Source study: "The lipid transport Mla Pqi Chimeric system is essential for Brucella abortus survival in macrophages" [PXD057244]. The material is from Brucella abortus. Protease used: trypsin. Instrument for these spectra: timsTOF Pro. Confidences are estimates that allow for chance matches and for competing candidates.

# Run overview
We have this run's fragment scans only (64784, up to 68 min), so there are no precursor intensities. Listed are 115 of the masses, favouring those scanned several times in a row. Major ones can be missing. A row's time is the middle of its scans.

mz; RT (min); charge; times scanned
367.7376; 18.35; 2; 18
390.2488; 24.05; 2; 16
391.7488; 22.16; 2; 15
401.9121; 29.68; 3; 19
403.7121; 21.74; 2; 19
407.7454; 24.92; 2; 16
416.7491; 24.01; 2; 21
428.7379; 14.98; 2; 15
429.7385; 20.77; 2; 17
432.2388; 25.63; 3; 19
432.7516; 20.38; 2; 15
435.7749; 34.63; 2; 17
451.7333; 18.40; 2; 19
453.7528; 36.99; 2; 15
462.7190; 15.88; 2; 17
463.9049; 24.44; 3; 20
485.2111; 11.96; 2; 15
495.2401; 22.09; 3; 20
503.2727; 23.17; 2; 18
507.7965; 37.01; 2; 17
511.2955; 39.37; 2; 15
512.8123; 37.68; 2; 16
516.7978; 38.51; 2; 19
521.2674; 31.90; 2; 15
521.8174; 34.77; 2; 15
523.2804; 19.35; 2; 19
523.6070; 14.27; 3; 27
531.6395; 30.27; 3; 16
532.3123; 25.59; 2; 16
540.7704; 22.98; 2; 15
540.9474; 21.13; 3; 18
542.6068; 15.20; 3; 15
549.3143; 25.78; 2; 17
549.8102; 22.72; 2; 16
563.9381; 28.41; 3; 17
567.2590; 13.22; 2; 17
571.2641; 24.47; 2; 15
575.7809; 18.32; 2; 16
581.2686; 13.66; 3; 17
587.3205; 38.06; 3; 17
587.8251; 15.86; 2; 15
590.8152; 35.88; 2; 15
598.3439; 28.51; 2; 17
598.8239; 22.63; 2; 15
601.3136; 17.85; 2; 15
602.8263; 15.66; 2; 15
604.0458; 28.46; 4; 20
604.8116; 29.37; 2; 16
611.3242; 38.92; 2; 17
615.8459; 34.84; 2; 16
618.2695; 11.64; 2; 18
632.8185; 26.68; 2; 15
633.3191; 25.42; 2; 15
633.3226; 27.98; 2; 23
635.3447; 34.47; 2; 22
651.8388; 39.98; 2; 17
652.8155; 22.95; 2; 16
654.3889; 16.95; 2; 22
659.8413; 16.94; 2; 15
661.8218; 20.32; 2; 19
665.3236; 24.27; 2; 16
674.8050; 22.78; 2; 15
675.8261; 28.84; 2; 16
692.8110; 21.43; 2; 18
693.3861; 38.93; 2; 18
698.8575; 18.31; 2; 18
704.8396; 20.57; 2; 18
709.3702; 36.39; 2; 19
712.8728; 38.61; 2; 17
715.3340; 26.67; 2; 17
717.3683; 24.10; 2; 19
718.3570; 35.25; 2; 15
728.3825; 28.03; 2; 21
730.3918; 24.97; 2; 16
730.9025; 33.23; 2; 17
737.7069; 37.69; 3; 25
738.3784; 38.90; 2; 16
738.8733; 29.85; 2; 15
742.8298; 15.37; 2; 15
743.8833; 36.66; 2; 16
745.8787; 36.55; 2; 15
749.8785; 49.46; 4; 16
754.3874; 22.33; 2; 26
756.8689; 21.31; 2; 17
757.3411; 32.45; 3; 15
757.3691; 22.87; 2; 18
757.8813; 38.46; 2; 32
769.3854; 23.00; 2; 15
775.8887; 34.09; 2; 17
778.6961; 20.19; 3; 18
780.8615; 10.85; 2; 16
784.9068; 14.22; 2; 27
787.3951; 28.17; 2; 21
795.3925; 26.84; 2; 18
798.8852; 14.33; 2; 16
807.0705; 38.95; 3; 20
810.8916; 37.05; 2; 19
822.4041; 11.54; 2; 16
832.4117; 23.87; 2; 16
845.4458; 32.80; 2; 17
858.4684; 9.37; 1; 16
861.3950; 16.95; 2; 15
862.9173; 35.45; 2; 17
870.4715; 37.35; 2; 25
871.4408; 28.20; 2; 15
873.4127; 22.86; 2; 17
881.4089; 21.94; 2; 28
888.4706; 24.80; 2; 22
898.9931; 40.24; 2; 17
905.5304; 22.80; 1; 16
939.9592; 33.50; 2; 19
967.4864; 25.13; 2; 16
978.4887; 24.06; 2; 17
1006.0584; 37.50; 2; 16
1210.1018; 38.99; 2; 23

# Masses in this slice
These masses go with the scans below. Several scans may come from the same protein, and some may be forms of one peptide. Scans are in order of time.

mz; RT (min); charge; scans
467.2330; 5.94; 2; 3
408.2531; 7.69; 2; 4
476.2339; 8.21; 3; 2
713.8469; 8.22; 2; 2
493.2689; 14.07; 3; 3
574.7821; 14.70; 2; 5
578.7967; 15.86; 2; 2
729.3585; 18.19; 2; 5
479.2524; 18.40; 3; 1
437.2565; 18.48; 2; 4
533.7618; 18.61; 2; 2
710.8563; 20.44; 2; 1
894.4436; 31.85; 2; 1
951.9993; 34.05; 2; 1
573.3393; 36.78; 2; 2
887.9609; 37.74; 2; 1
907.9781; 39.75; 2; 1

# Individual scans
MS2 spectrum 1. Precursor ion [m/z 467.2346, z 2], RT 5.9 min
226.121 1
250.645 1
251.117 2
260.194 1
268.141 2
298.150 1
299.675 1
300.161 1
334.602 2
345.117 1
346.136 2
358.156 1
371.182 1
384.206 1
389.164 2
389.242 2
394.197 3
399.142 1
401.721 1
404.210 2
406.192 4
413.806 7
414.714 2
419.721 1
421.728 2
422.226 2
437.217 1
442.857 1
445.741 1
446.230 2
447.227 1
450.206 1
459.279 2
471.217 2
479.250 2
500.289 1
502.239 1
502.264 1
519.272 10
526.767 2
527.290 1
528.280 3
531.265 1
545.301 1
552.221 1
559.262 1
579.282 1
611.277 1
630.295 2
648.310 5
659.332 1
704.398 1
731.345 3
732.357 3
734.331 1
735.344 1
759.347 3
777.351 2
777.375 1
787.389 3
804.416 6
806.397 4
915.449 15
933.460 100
Identified fragments:
406.192,y3 +C(+57.02)AR
519.272,y4 +I
648.310,y5 +E
804.416,y6 +R
528.280,b4
759.347,b6 +C(+57.02)A
389.164,y3-NH3
787.389,y6-NH3
394.197,y6-NH3++
268.141,b2-H2O
933.460,precursor
Hits:
  EREIC(+57.02)AR | very strong, 99%

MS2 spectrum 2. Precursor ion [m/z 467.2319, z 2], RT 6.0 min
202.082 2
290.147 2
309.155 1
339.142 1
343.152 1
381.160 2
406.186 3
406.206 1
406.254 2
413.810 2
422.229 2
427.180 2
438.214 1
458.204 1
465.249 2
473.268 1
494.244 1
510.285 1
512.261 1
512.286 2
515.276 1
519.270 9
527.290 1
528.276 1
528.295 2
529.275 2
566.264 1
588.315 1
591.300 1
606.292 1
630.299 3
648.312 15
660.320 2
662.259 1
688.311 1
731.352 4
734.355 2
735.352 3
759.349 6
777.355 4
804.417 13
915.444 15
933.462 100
The same precursor as scan 1 and at about the same time. Recurring here: scan 1's b4, b6, y3, y4, y5 and y6.
Identified fragments:
406.186,y3 +C(+57.02)AR
519.270,y4 +I
648.312,y5 +E
804.417,y6 +R
528.276,b4
688.311,b5 +C(+57.02)
759.349,b6 +A
630.299,y5-H2O
731.352,a6
933.462,precursor
Hits:
  EREIC(+57.02)AR | very strong, 99%

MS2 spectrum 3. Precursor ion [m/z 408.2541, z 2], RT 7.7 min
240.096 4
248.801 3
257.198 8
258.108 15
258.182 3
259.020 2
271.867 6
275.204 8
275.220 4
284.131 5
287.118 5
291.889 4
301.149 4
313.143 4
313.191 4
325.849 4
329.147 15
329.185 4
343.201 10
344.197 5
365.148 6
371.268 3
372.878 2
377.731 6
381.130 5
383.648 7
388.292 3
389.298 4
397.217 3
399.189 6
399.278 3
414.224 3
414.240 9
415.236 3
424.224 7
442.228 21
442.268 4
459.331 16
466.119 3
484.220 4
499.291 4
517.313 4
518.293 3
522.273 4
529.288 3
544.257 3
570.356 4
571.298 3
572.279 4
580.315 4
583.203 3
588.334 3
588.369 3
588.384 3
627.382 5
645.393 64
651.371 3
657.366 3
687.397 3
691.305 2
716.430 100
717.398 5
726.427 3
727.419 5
Identified fragments:
275.204,y2 +KK
388.292,y3 +L
459.331,y4 +A
588.369,y5 +E
645.393,y6 +G
716.430,y7 +A
257.198,y2-H2O
258.182,y2-NH3
371.268,y3-NH3
570.356,y5-H2O
627.382,y6-H2O
240.096,AGE-H2O internal
258.108,AGE internal
329.147,AGEA internal
442.268,EALK internal
Hits:
  VAGEALKK | very strong, 99%

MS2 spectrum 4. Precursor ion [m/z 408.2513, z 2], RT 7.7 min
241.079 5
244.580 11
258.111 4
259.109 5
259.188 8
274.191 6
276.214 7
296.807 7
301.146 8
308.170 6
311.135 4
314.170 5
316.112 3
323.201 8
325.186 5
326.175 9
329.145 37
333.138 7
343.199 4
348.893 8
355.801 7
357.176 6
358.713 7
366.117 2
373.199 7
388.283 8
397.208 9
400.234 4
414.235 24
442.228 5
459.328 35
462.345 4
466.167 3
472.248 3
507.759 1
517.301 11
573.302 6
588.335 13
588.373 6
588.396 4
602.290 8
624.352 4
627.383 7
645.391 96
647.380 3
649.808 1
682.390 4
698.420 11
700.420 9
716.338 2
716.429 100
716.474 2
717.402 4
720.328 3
The same precursor as scan 3 and at about the same time. Shared peaks include scan 3's y4, y5, y6 and y7.
Identified fragments:
459.328,y4
588.373,y5 +E
645.391,y6 +G
323.201,y6++
716.429,y7 +A
357.176,b4
627.383,y6-H2O
698.420,y7-H2O
314.170,EAL internal
329.145,AGEA internal
Hits:
  VAGEALKK | strong, 95%

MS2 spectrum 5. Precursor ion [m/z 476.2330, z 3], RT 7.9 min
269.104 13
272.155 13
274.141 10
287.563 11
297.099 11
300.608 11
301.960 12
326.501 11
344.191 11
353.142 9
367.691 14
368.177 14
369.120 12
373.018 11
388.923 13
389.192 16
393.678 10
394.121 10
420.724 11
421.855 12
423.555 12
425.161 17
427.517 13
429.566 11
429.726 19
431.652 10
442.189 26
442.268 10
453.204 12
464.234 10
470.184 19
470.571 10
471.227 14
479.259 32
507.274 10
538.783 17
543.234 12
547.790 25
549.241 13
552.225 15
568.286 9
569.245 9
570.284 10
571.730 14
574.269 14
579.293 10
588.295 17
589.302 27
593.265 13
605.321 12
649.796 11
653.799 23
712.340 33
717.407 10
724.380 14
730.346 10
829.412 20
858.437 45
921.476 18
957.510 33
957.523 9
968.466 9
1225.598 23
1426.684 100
Identified fragments:
588.295,y5
858.437,y8 +GGR
429.726,y8++
957.510,y9 +V
479.259,y9++
547.790,y10++ +H
1225.598,y11 +M
470.184,b4
569.245,b5 +V
344.191,y3-H2O
570.284,y5-H2O
420.724,y8-H2O++
538.783,y10-H2O++
552.225,b5-NH3
442.189,a4
1426.684,precursor
368.177,MHV internal
Hits:
  SNMHVGGRPEQSK | strong, 90%

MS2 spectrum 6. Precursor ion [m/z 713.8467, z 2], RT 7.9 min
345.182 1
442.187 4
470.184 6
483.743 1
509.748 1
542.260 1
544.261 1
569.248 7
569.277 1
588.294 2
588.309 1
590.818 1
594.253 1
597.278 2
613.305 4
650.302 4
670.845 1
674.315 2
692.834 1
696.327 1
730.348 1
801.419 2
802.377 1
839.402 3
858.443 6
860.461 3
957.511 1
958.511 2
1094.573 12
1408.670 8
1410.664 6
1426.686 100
Same neutral mass as scan 5, in a different charge state and at about the same time. The peaks in common include scan 5's b4, b5, y5, y8 and y9.
Identified fragments:
588.294,y5
801.419,y7 +GR
858.443,y8 +G
957.511,y9 +V
1094.573,y10 +H
613.305,y11++ +M
470.184,b4
569.248,b5 +V
839.402,b8 +GGR
597.278,b11++ +PEQ
345.182,y3-NH3
442.187,a4
1426.686,precursor
Hits:
  SNMHVGGRPEQSK | very strong, 99%

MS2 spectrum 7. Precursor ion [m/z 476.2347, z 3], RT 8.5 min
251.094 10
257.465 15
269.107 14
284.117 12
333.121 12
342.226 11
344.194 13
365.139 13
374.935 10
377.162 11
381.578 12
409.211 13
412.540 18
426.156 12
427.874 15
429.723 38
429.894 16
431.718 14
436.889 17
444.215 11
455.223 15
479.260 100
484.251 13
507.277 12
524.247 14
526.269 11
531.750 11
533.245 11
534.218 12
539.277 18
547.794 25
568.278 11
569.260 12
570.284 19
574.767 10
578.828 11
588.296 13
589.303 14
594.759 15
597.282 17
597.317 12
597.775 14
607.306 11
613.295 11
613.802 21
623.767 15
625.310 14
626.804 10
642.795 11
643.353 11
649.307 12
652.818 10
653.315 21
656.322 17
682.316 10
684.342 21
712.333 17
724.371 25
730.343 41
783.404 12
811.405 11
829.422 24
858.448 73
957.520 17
Same neutral mass as scan 6, at another charge. Shared peaks include scan 6's b5, b11++, y5, y8 and y9.
Identified fragments:
588.296,y5
858.448,y8 +GGR
429.723,y8++
957.520,y9 +V
479.260,y9++
547.794,y10++ +H
409.211,y11+++ +M
333.121,b3 +SNM
569.260,b5 +HV
533.245,b10++
597.282,b11++ +Q
344.194,y3-H2O
570.284,y5-H2O
783.404,y7-H2O
539.277,y10-NH3++
524.247,b10-H2O++
Hits:
  SNMHVGGRPEQSK | very strong, 99%

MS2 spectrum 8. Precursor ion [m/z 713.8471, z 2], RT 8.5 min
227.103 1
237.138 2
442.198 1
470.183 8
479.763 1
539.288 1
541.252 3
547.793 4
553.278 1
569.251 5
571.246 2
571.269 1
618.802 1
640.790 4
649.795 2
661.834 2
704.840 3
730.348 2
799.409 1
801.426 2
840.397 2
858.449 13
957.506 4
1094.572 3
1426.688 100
The same precursor as scan 6. Shared peaks include scan 6's b4, b5, y7, y8, y9 and y10.
Identified fragments:
801.426,y7
858.449,y8 +G
957.506,y9 +V
1094.572,y10 +H
547.793,y10++
470.183,b4
569.251,b5 +V
640.790,b12++
571.269,y5-NH3
541.252,a5
704.840,precursor-H2O++
1426.688,precursor
Hits:
  SNMHVGGRPEQSK | strong, 90%

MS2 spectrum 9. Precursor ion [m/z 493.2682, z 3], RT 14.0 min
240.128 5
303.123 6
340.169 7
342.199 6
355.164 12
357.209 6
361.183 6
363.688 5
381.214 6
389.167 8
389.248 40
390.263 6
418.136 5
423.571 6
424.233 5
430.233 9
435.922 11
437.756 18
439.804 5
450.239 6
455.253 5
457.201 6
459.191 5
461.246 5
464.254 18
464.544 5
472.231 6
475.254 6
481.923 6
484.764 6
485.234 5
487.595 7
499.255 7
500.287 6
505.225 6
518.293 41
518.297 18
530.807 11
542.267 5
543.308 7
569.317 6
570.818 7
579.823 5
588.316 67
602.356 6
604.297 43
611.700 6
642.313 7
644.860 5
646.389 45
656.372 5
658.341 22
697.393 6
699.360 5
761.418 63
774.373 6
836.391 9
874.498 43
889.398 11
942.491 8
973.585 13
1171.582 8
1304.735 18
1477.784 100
Identified fragments: -
Hits: not identified

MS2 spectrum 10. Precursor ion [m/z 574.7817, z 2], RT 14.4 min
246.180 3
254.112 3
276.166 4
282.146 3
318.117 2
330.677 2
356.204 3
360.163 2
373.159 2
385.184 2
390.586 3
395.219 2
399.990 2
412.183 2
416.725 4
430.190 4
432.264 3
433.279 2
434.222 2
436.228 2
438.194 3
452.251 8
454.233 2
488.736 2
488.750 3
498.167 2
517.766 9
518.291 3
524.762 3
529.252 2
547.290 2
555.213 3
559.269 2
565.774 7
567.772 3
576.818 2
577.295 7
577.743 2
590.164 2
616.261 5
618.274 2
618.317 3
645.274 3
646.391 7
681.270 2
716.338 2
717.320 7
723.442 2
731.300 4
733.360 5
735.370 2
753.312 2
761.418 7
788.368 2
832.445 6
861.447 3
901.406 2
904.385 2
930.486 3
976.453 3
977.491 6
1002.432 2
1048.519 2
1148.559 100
Identified fragments:
246.180,y2 +VK
432.264,y3 +W
547.290,y4 +D
618.317,y5 +A
733.360,y6 +D
861.447,y7 +K
488.736,y8++ +D
716.338,y6-NH3
565.774,precursor-H2O++
1148.559,precursor
Hits:
  TADKDADWVK | strong, 90%

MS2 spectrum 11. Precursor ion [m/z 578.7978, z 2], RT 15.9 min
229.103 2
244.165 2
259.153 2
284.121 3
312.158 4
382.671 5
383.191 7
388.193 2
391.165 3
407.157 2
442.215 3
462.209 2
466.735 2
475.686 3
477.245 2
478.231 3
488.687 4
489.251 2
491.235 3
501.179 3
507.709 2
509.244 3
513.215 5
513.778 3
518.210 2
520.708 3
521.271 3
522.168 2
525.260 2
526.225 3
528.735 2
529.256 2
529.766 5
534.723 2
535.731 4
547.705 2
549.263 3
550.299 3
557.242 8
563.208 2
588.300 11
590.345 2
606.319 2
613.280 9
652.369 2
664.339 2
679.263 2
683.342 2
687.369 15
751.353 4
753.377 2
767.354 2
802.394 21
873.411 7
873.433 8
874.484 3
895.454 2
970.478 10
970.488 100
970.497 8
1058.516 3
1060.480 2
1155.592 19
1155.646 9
Identified fragments:
244.165,y2 +PK
588.300,y5 +TEN
687.369,y6 +V
802.394,y7 +D
873.433,y8 +A
970.488,y9 +P
383.191,PADV internal
613.280,PADVTE internal
Hits:
  VSPADVTENPK | very strong, 99%

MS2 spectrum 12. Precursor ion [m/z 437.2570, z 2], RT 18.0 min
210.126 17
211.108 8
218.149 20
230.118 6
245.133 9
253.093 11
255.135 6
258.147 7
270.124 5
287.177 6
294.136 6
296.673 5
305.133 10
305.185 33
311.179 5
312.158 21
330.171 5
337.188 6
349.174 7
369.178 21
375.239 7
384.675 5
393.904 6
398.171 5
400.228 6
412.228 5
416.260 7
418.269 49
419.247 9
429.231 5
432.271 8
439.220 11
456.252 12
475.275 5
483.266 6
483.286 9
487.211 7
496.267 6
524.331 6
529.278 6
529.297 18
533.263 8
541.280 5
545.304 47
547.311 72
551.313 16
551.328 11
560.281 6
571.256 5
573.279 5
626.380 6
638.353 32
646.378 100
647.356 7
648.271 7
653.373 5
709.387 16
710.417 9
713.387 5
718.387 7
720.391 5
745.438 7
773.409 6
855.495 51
Identified fragments:
218.149,y2 +AK
305.185,y3 +S
418.269,y4 +L
547.311,y5 +E
646.378,y6 +V
745.438,y7 +V
456.252,b4
287.177,y3-H2O
529.297,y5-H2O
210.126,b2-H2O
211.108,b2-NH3
439.220,b4-NH3
551.313,b5-H2O
638.353,b6-H2O
709.387,b7-H2O
Hits:
  QVVELSAK | very strong, 99%

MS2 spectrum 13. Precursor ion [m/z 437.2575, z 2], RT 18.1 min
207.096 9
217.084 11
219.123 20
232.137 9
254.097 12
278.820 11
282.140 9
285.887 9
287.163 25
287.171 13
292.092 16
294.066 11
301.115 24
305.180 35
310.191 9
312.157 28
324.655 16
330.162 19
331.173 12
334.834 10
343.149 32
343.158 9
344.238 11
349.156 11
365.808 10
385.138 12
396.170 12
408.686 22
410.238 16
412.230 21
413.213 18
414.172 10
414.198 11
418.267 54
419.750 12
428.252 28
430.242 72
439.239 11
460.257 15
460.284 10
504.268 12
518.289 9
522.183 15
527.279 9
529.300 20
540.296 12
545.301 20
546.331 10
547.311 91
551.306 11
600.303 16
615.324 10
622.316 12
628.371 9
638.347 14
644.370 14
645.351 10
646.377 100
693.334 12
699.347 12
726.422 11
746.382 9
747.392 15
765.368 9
Same precursor as scan 12 and at about the same time. Recurring here: that scan's y3, y4, y5 and y6.
Identified fragments:
305.180,y3 +SAK
418.267,y4 +L
547.311,y5 +E
646.377,y6 +V
287.171,y3-H2O
529.300,y5-H2O
628.371,y6-H2O
638.347,b6-H2O
428.252,precursor-H2O++
Hits:
  QVVELSAK | very strong, 98%

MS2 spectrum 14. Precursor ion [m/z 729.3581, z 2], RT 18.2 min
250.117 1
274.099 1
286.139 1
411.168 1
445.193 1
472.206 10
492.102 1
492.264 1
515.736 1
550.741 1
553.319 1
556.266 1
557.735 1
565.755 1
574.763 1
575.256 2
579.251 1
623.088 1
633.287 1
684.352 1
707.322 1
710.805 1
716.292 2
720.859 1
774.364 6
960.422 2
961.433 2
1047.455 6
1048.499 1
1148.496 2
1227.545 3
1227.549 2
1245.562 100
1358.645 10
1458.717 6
Identified fragments:
774.364,y7
445.193,y8++ +D
960.422,y9 +A
1047.455,y10 +S
1148.496,y11 +T
574.763,y11++
1245.562,y12 +P
1358.645,y13 +L
684.352,b7
472.206,y9-NH3++
565.755,y11-H2O++
1227.549,y12-H2O
720.859,precursor-NH3++
286.139,PTS internal
Hits:
  VLPTSADPAENESK | very strong, 99%

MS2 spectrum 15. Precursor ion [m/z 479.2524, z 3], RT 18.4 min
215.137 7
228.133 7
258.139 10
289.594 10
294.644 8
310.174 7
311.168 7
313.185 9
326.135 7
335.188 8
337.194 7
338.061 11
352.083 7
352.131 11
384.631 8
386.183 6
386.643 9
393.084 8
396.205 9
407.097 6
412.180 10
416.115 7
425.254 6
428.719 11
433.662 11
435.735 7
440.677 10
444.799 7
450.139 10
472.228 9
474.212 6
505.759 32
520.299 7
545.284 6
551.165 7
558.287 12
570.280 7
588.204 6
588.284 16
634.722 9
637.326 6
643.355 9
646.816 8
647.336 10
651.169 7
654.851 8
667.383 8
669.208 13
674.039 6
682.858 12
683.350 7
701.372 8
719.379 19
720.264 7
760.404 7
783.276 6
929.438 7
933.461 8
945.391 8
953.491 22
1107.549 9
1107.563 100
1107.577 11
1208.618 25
Identified fragments:
719.379,y6
428.719,y7++ +H
953.491,y8 +P
505.759,y9++ +G
1107.563,y10 +P
1208.618,y11 +T
682.858,y13++ +GV
228.133,b3 +AGV
701.372,y6-H2O
545.284,y10-H2O++
311.168,b4-H2O
313.185,AQI internal
Hits:
  AGVTPGPHAQIMEK | very strong, 99%

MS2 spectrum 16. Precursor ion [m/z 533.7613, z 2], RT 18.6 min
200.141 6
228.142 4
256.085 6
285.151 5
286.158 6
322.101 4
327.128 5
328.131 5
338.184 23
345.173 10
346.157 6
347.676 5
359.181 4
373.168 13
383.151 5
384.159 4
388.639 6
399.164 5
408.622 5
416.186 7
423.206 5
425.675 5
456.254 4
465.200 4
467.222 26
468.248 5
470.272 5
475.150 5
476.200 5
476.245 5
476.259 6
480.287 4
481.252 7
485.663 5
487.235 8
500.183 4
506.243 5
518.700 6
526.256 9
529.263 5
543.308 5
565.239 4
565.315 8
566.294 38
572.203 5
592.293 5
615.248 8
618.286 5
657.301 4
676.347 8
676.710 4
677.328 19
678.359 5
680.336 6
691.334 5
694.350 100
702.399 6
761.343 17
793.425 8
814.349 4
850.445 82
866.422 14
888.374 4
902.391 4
Identified fragments:
338.184,y2 +YR
467.222,y3 +E
566.294,y4 +V
694.350,y5 +Q
347.676,y5++
793.425,y6 +V
850.445,y7 +G
476.245,y8++ +T
373.168,b4
676.347,y5-H2O
677.328,y5-NH3
345.173,a4
Hits:
  DTGVQVEYR | very strong, 99%

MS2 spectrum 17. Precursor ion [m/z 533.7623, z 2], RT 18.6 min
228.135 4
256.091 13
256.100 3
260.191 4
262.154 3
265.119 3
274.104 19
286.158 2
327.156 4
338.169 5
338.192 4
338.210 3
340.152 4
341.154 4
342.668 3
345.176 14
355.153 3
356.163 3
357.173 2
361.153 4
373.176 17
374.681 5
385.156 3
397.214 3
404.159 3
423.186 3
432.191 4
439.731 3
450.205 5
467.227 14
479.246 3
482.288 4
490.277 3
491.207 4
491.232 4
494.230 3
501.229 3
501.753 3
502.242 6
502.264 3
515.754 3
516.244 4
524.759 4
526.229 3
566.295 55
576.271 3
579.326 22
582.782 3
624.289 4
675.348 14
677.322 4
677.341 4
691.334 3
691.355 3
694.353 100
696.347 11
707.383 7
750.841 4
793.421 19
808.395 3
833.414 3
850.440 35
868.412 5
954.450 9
The same precursor as scan 16 and at about the same time. The peaks in common include that scan's b4, y3, y4, y5, y6 and y7.
Identified fragments:
467.227,y3 +EYR
566.295,y4 +V
694.353,y5 +Q
793.421,y6 +V
397.214,y6++
850.440,y7 +G
274.104,b3 +DTG
373.176,b4 +V
501.229,b5 +Q
450.205,y3-NH3
677.322,y5-NH3
833.414,y7-NH3
256.091,b3-H2O
345.176,a4
524.759,precursor-H2O++
228.135,VQ internal
Hits:
  DTGVQVEYR | very strong, 99%
Likely interfering peptide: LSC(+57.02)QLYQR (2+), giving b3 361.153, y4 579.326, y5 707.383, y7 954.450

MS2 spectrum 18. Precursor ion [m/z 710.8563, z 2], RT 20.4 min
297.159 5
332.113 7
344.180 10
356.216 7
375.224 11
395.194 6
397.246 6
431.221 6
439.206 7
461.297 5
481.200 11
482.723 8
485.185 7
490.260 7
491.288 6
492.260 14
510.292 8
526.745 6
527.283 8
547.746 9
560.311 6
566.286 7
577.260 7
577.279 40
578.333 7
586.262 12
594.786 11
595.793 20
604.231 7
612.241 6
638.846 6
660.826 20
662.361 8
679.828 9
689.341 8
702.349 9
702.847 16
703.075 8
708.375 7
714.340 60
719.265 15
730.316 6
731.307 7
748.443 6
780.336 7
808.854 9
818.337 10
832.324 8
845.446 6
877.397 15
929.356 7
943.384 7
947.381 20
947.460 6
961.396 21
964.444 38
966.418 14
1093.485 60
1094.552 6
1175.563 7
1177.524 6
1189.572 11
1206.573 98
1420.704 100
Identified fragments:
375.224,y3 +EVK
490.260,y4 +D
577.279,y5 +S
714.340,y6 +H
877.397,y7 +Y
439.206,y7++
964.444,y8 +S
482.723,y8++
1093.485,y9 +E
1206.573,y10 +I
594.786,y10-H2O++
689.341,b6-H2O
702.349,precursor-NH3++
1420.704,precursor
356.216,LIE internal
Hits:
  TLIESYHSDEVK | very strong, 99%

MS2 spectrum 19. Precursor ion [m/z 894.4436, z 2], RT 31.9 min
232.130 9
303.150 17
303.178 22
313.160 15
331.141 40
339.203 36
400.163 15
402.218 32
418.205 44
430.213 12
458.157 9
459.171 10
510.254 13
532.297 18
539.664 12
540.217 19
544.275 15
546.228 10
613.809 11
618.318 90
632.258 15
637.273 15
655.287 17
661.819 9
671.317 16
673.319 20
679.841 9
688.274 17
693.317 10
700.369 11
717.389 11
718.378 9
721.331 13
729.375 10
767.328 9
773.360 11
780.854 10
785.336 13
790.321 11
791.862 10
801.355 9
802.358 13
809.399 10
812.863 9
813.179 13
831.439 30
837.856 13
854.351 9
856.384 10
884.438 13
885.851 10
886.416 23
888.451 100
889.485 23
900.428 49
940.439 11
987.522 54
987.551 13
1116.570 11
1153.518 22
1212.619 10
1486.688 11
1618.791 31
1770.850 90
Identified fragments:
303.178,y2 +QR
418.205,y3 +D
618.318,y5 +SL
717.389,y6 +V
831.439,y7 +N
888.451,y8 +G
987.522,y9 +V
1116.570,y10 +E
679.841,y12++ +NQ
729.375,y13++ +V
809.399,y14++ +C(+57.02)
331.141,b3 +GIC(+57.02)
430.213,b4 +V
801.355,b7 +NQE
900.428,b8 +V
700.369,y6-NH3
613.809,y11-H2O++
671.317,y12-NH3++
655.287,b6-NH3
1153.518,b11-NH3
303.150,a3
402.218,a4
773.360,a7
Hits:
  GIC(+57.02)VNQEVGNVSLDQR | very strong, 99%

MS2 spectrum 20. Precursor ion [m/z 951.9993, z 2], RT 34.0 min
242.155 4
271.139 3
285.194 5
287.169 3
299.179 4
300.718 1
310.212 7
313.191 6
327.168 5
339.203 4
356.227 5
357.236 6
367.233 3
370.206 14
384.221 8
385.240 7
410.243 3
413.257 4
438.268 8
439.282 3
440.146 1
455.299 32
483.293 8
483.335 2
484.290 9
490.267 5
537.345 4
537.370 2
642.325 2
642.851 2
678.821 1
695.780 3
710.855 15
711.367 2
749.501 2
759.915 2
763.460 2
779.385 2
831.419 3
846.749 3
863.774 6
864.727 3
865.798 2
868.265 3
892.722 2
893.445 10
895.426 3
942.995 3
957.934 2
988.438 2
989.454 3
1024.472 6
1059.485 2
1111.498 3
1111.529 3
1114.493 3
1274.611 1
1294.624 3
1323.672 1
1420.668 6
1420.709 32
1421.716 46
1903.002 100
Identified fragments:
779.385,y8
893.445,y9 +N
1024.472,y10 +M
1111.498,y11 +S
1323.672,y13 +VI
1420.709,y14 +P
710.855,y14++
831.419,y17++ +AGI
242.155,b3 +AVA
313.191,b4 +A
370.206,b5 +G
483.293,b6 +I
285.194,a4
455.299,a6
942.995,precursor-H2O++
1903.002,precursor
287.169,ASK internal
310.212,IPV internal
339.203,AGIP internal
367.233,GIPV internal
642.325,PVISMN internal
1421.716,y14 13C
Hits:
  AVAAGIPVISMNSGSDASKK | strong, 90%

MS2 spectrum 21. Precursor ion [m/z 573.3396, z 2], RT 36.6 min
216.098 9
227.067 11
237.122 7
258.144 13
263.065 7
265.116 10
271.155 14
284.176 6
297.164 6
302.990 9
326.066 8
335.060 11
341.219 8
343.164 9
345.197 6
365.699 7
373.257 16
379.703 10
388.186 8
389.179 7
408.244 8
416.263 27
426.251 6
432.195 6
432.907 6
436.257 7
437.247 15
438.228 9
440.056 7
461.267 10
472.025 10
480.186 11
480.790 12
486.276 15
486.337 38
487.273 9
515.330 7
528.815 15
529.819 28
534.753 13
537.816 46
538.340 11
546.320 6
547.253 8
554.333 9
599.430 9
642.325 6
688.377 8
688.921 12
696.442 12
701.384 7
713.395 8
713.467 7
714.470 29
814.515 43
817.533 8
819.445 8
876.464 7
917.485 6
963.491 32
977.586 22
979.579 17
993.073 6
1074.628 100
Identified fragments:
373.257,y3 +VVR
486.337,y4 +L
599.430,y5 +I
713.467,y6 +N
814.515,y7 +T
977.586,y8 +Y
1074.628,y9 +P
537.816,y9++
547.253,b5
696.442,y6-NH3
528.815,y9-H2O++
642.325,b6-H2O
341.219,NIL internal
Hits:
  APYTNILVVR | very strong, 99%

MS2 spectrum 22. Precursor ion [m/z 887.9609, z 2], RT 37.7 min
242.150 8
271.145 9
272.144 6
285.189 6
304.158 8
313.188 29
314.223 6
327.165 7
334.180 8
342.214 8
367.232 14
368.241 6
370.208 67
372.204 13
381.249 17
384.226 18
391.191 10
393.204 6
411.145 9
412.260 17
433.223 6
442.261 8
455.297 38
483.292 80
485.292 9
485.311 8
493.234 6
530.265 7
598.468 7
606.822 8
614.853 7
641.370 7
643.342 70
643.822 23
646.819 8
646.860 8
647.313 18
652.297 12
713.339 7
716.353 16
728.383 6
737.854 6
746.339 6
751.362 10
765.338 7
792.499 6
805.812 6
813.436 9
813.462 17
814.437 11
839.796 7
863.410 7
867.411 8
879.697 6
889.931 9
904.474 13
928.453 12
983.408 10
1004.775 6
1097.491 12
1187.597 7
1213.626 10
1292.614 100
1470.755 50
Against scan 20, the neutral mass is about 128.08 Da lighter. Recurring here: scan 20's b3, b4, b5 and b6. Moved by the same mass: that scan's y11 to 983.408 (y10 here), y14 to 1292.614 (y13 here).
Identified fragments:
765.338,y8
983.408,y10 +SM
1292.614,y13 +PVI
242.150,b3 +AVA
313.188,b4 +A
370.208,b5 +G
483.292,b6 +I
792.499,b9 +PVI
342.214,a5
455.297,a6
367.232,GIPV internal
Hits:
  AVAAGIPVISMNSGSDASK | strong, 90%

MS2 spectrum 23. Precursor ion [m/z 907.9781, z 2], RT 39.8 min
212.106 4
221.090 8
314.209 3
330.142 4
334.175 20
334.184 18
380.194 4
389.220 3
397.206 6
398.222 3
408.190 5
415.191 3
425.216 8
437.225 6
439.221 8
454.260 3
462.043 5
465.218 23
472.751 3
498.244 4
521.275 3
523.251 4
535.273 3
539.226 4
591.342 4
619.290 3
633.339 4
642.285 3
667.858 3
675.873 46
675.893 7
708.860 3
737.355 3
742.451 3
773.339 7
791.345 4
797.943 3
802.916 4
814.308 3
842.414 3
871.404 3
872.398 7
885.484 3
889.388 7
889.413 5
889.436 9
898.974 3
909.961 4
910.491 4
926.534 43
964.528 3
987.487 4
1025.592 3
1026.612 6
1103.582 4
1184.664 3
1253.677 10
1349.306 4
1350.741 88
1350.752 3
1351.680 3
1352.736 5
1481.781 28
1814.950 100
Identified fragments:
742.451,y7
926.534,y9 +PS
1025.592,y10 +V
1253.677,y13 +GGN
1350.741,y14 +P
675.873,y14++
1481.781,y15 +M
797.943,y16++ +L
221.090,b2 +YG
334.175,b3 +L
465.218,b4 +M
619.290,b6 +PG
889.413,b9 +GNV
773.339,b8-NH3
871.404,b9-H2O
872.398,b9-NH3
437.225,a4
898.974,precursor-H2O++
1814.950,precursor
425.216,PGGNV internal
Hits:
  YGLMPGGNVPSGPNLITK | strong, 90%

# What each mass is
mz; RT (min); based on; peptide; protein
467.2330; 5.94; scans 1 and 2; EREIC(+57.02)AR; gshB
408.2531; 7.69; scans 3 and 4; VAGEALKK; Sugar ABC transporter, periplasmic sugar-binding protein (Q57CG2)
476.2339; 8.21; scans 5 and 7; SNMHVGGRPEQSK; gshB
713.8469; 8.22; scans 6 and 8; SNMHVGGRPEQSK; gshB
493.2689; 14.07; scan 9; unknown; -
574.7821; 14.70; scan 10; TADKDADWVK; Lipoprotein, YaeC family (Q57A91)
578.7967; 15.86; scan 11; VSPADVTENPK; Lipoprotein, YaeC family (Q57A91)
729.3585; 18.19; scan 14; VLPTSADPAENESK; Sugar ABC transporter, periplasmic sugar-binding protein (Q57CG2)
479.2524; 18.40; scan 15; AGVTPGPHAQIMEK; Lipoprotein, YaeC family (Q57A91)
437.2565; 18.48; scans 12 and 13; QVVELSAK; Sugar ABC transporter, periplasmic sugar-binding protein (Q57CG2)
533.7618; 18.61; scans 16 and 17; DTGVQVEYR; Sugar ABC transporter, periplasmic sugar-binding protein (Q57CG2)
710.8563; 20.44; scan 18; TLIESYHSDEVK; Lipoprotein, YaeC family (Q57A91)
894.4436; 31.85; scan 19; GIC(+57.02)VNQEVGNVSLDQR; Sugar ABC transporter, periplasmic sugar-binding protein (Q57CG2)
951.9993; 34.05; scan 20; AVAAGIPVISMNSGSDASKK; Sugar ABC transporter, periplasmic sugar-binding protein (Q57CG2)
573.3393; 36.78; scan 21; APYTNILVVR; Lipoprotein, YaeC family (Q57A91)
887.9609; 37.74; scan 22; AVAAGIPVISMNSGSDASK; Sugar ABC transporter, periplasmic sugar-binding protein (Q57CG2)
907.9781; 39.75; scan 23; YGLMPGGNVPSGPNLITK; Sugar ABC transporter, periplasmic sugar-binding protein (Q57CG2)

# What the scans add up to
- Scans 1, 2, 5, 6, 7 and 8: 2 peptides of Glutathione synthetase (gshB, Q57AD1). These scans cover residues 233-245 and 250-256 of its 312 residues.
- Scans 3, 4, 12, 13, 14, 16, 17, 19, 20, 22 and 23: 8 peptides of Sugar ABC transporter, periplasmic sugar-binding protein (BruAb1_1340, Q57CG2). These scans cover residues 54-62, 104-123, 140-147, 153-168, 181-194, 277-294 and 299-306 of its 309 residues.
- Scans 10, 11, 15, 18 and 21: 5 peptides of Lipoprotein, YaeC family (BruAb1_2148, Q57A91). These scans cover residues 26-39, 155-165 and 213-244 of its 259 residues.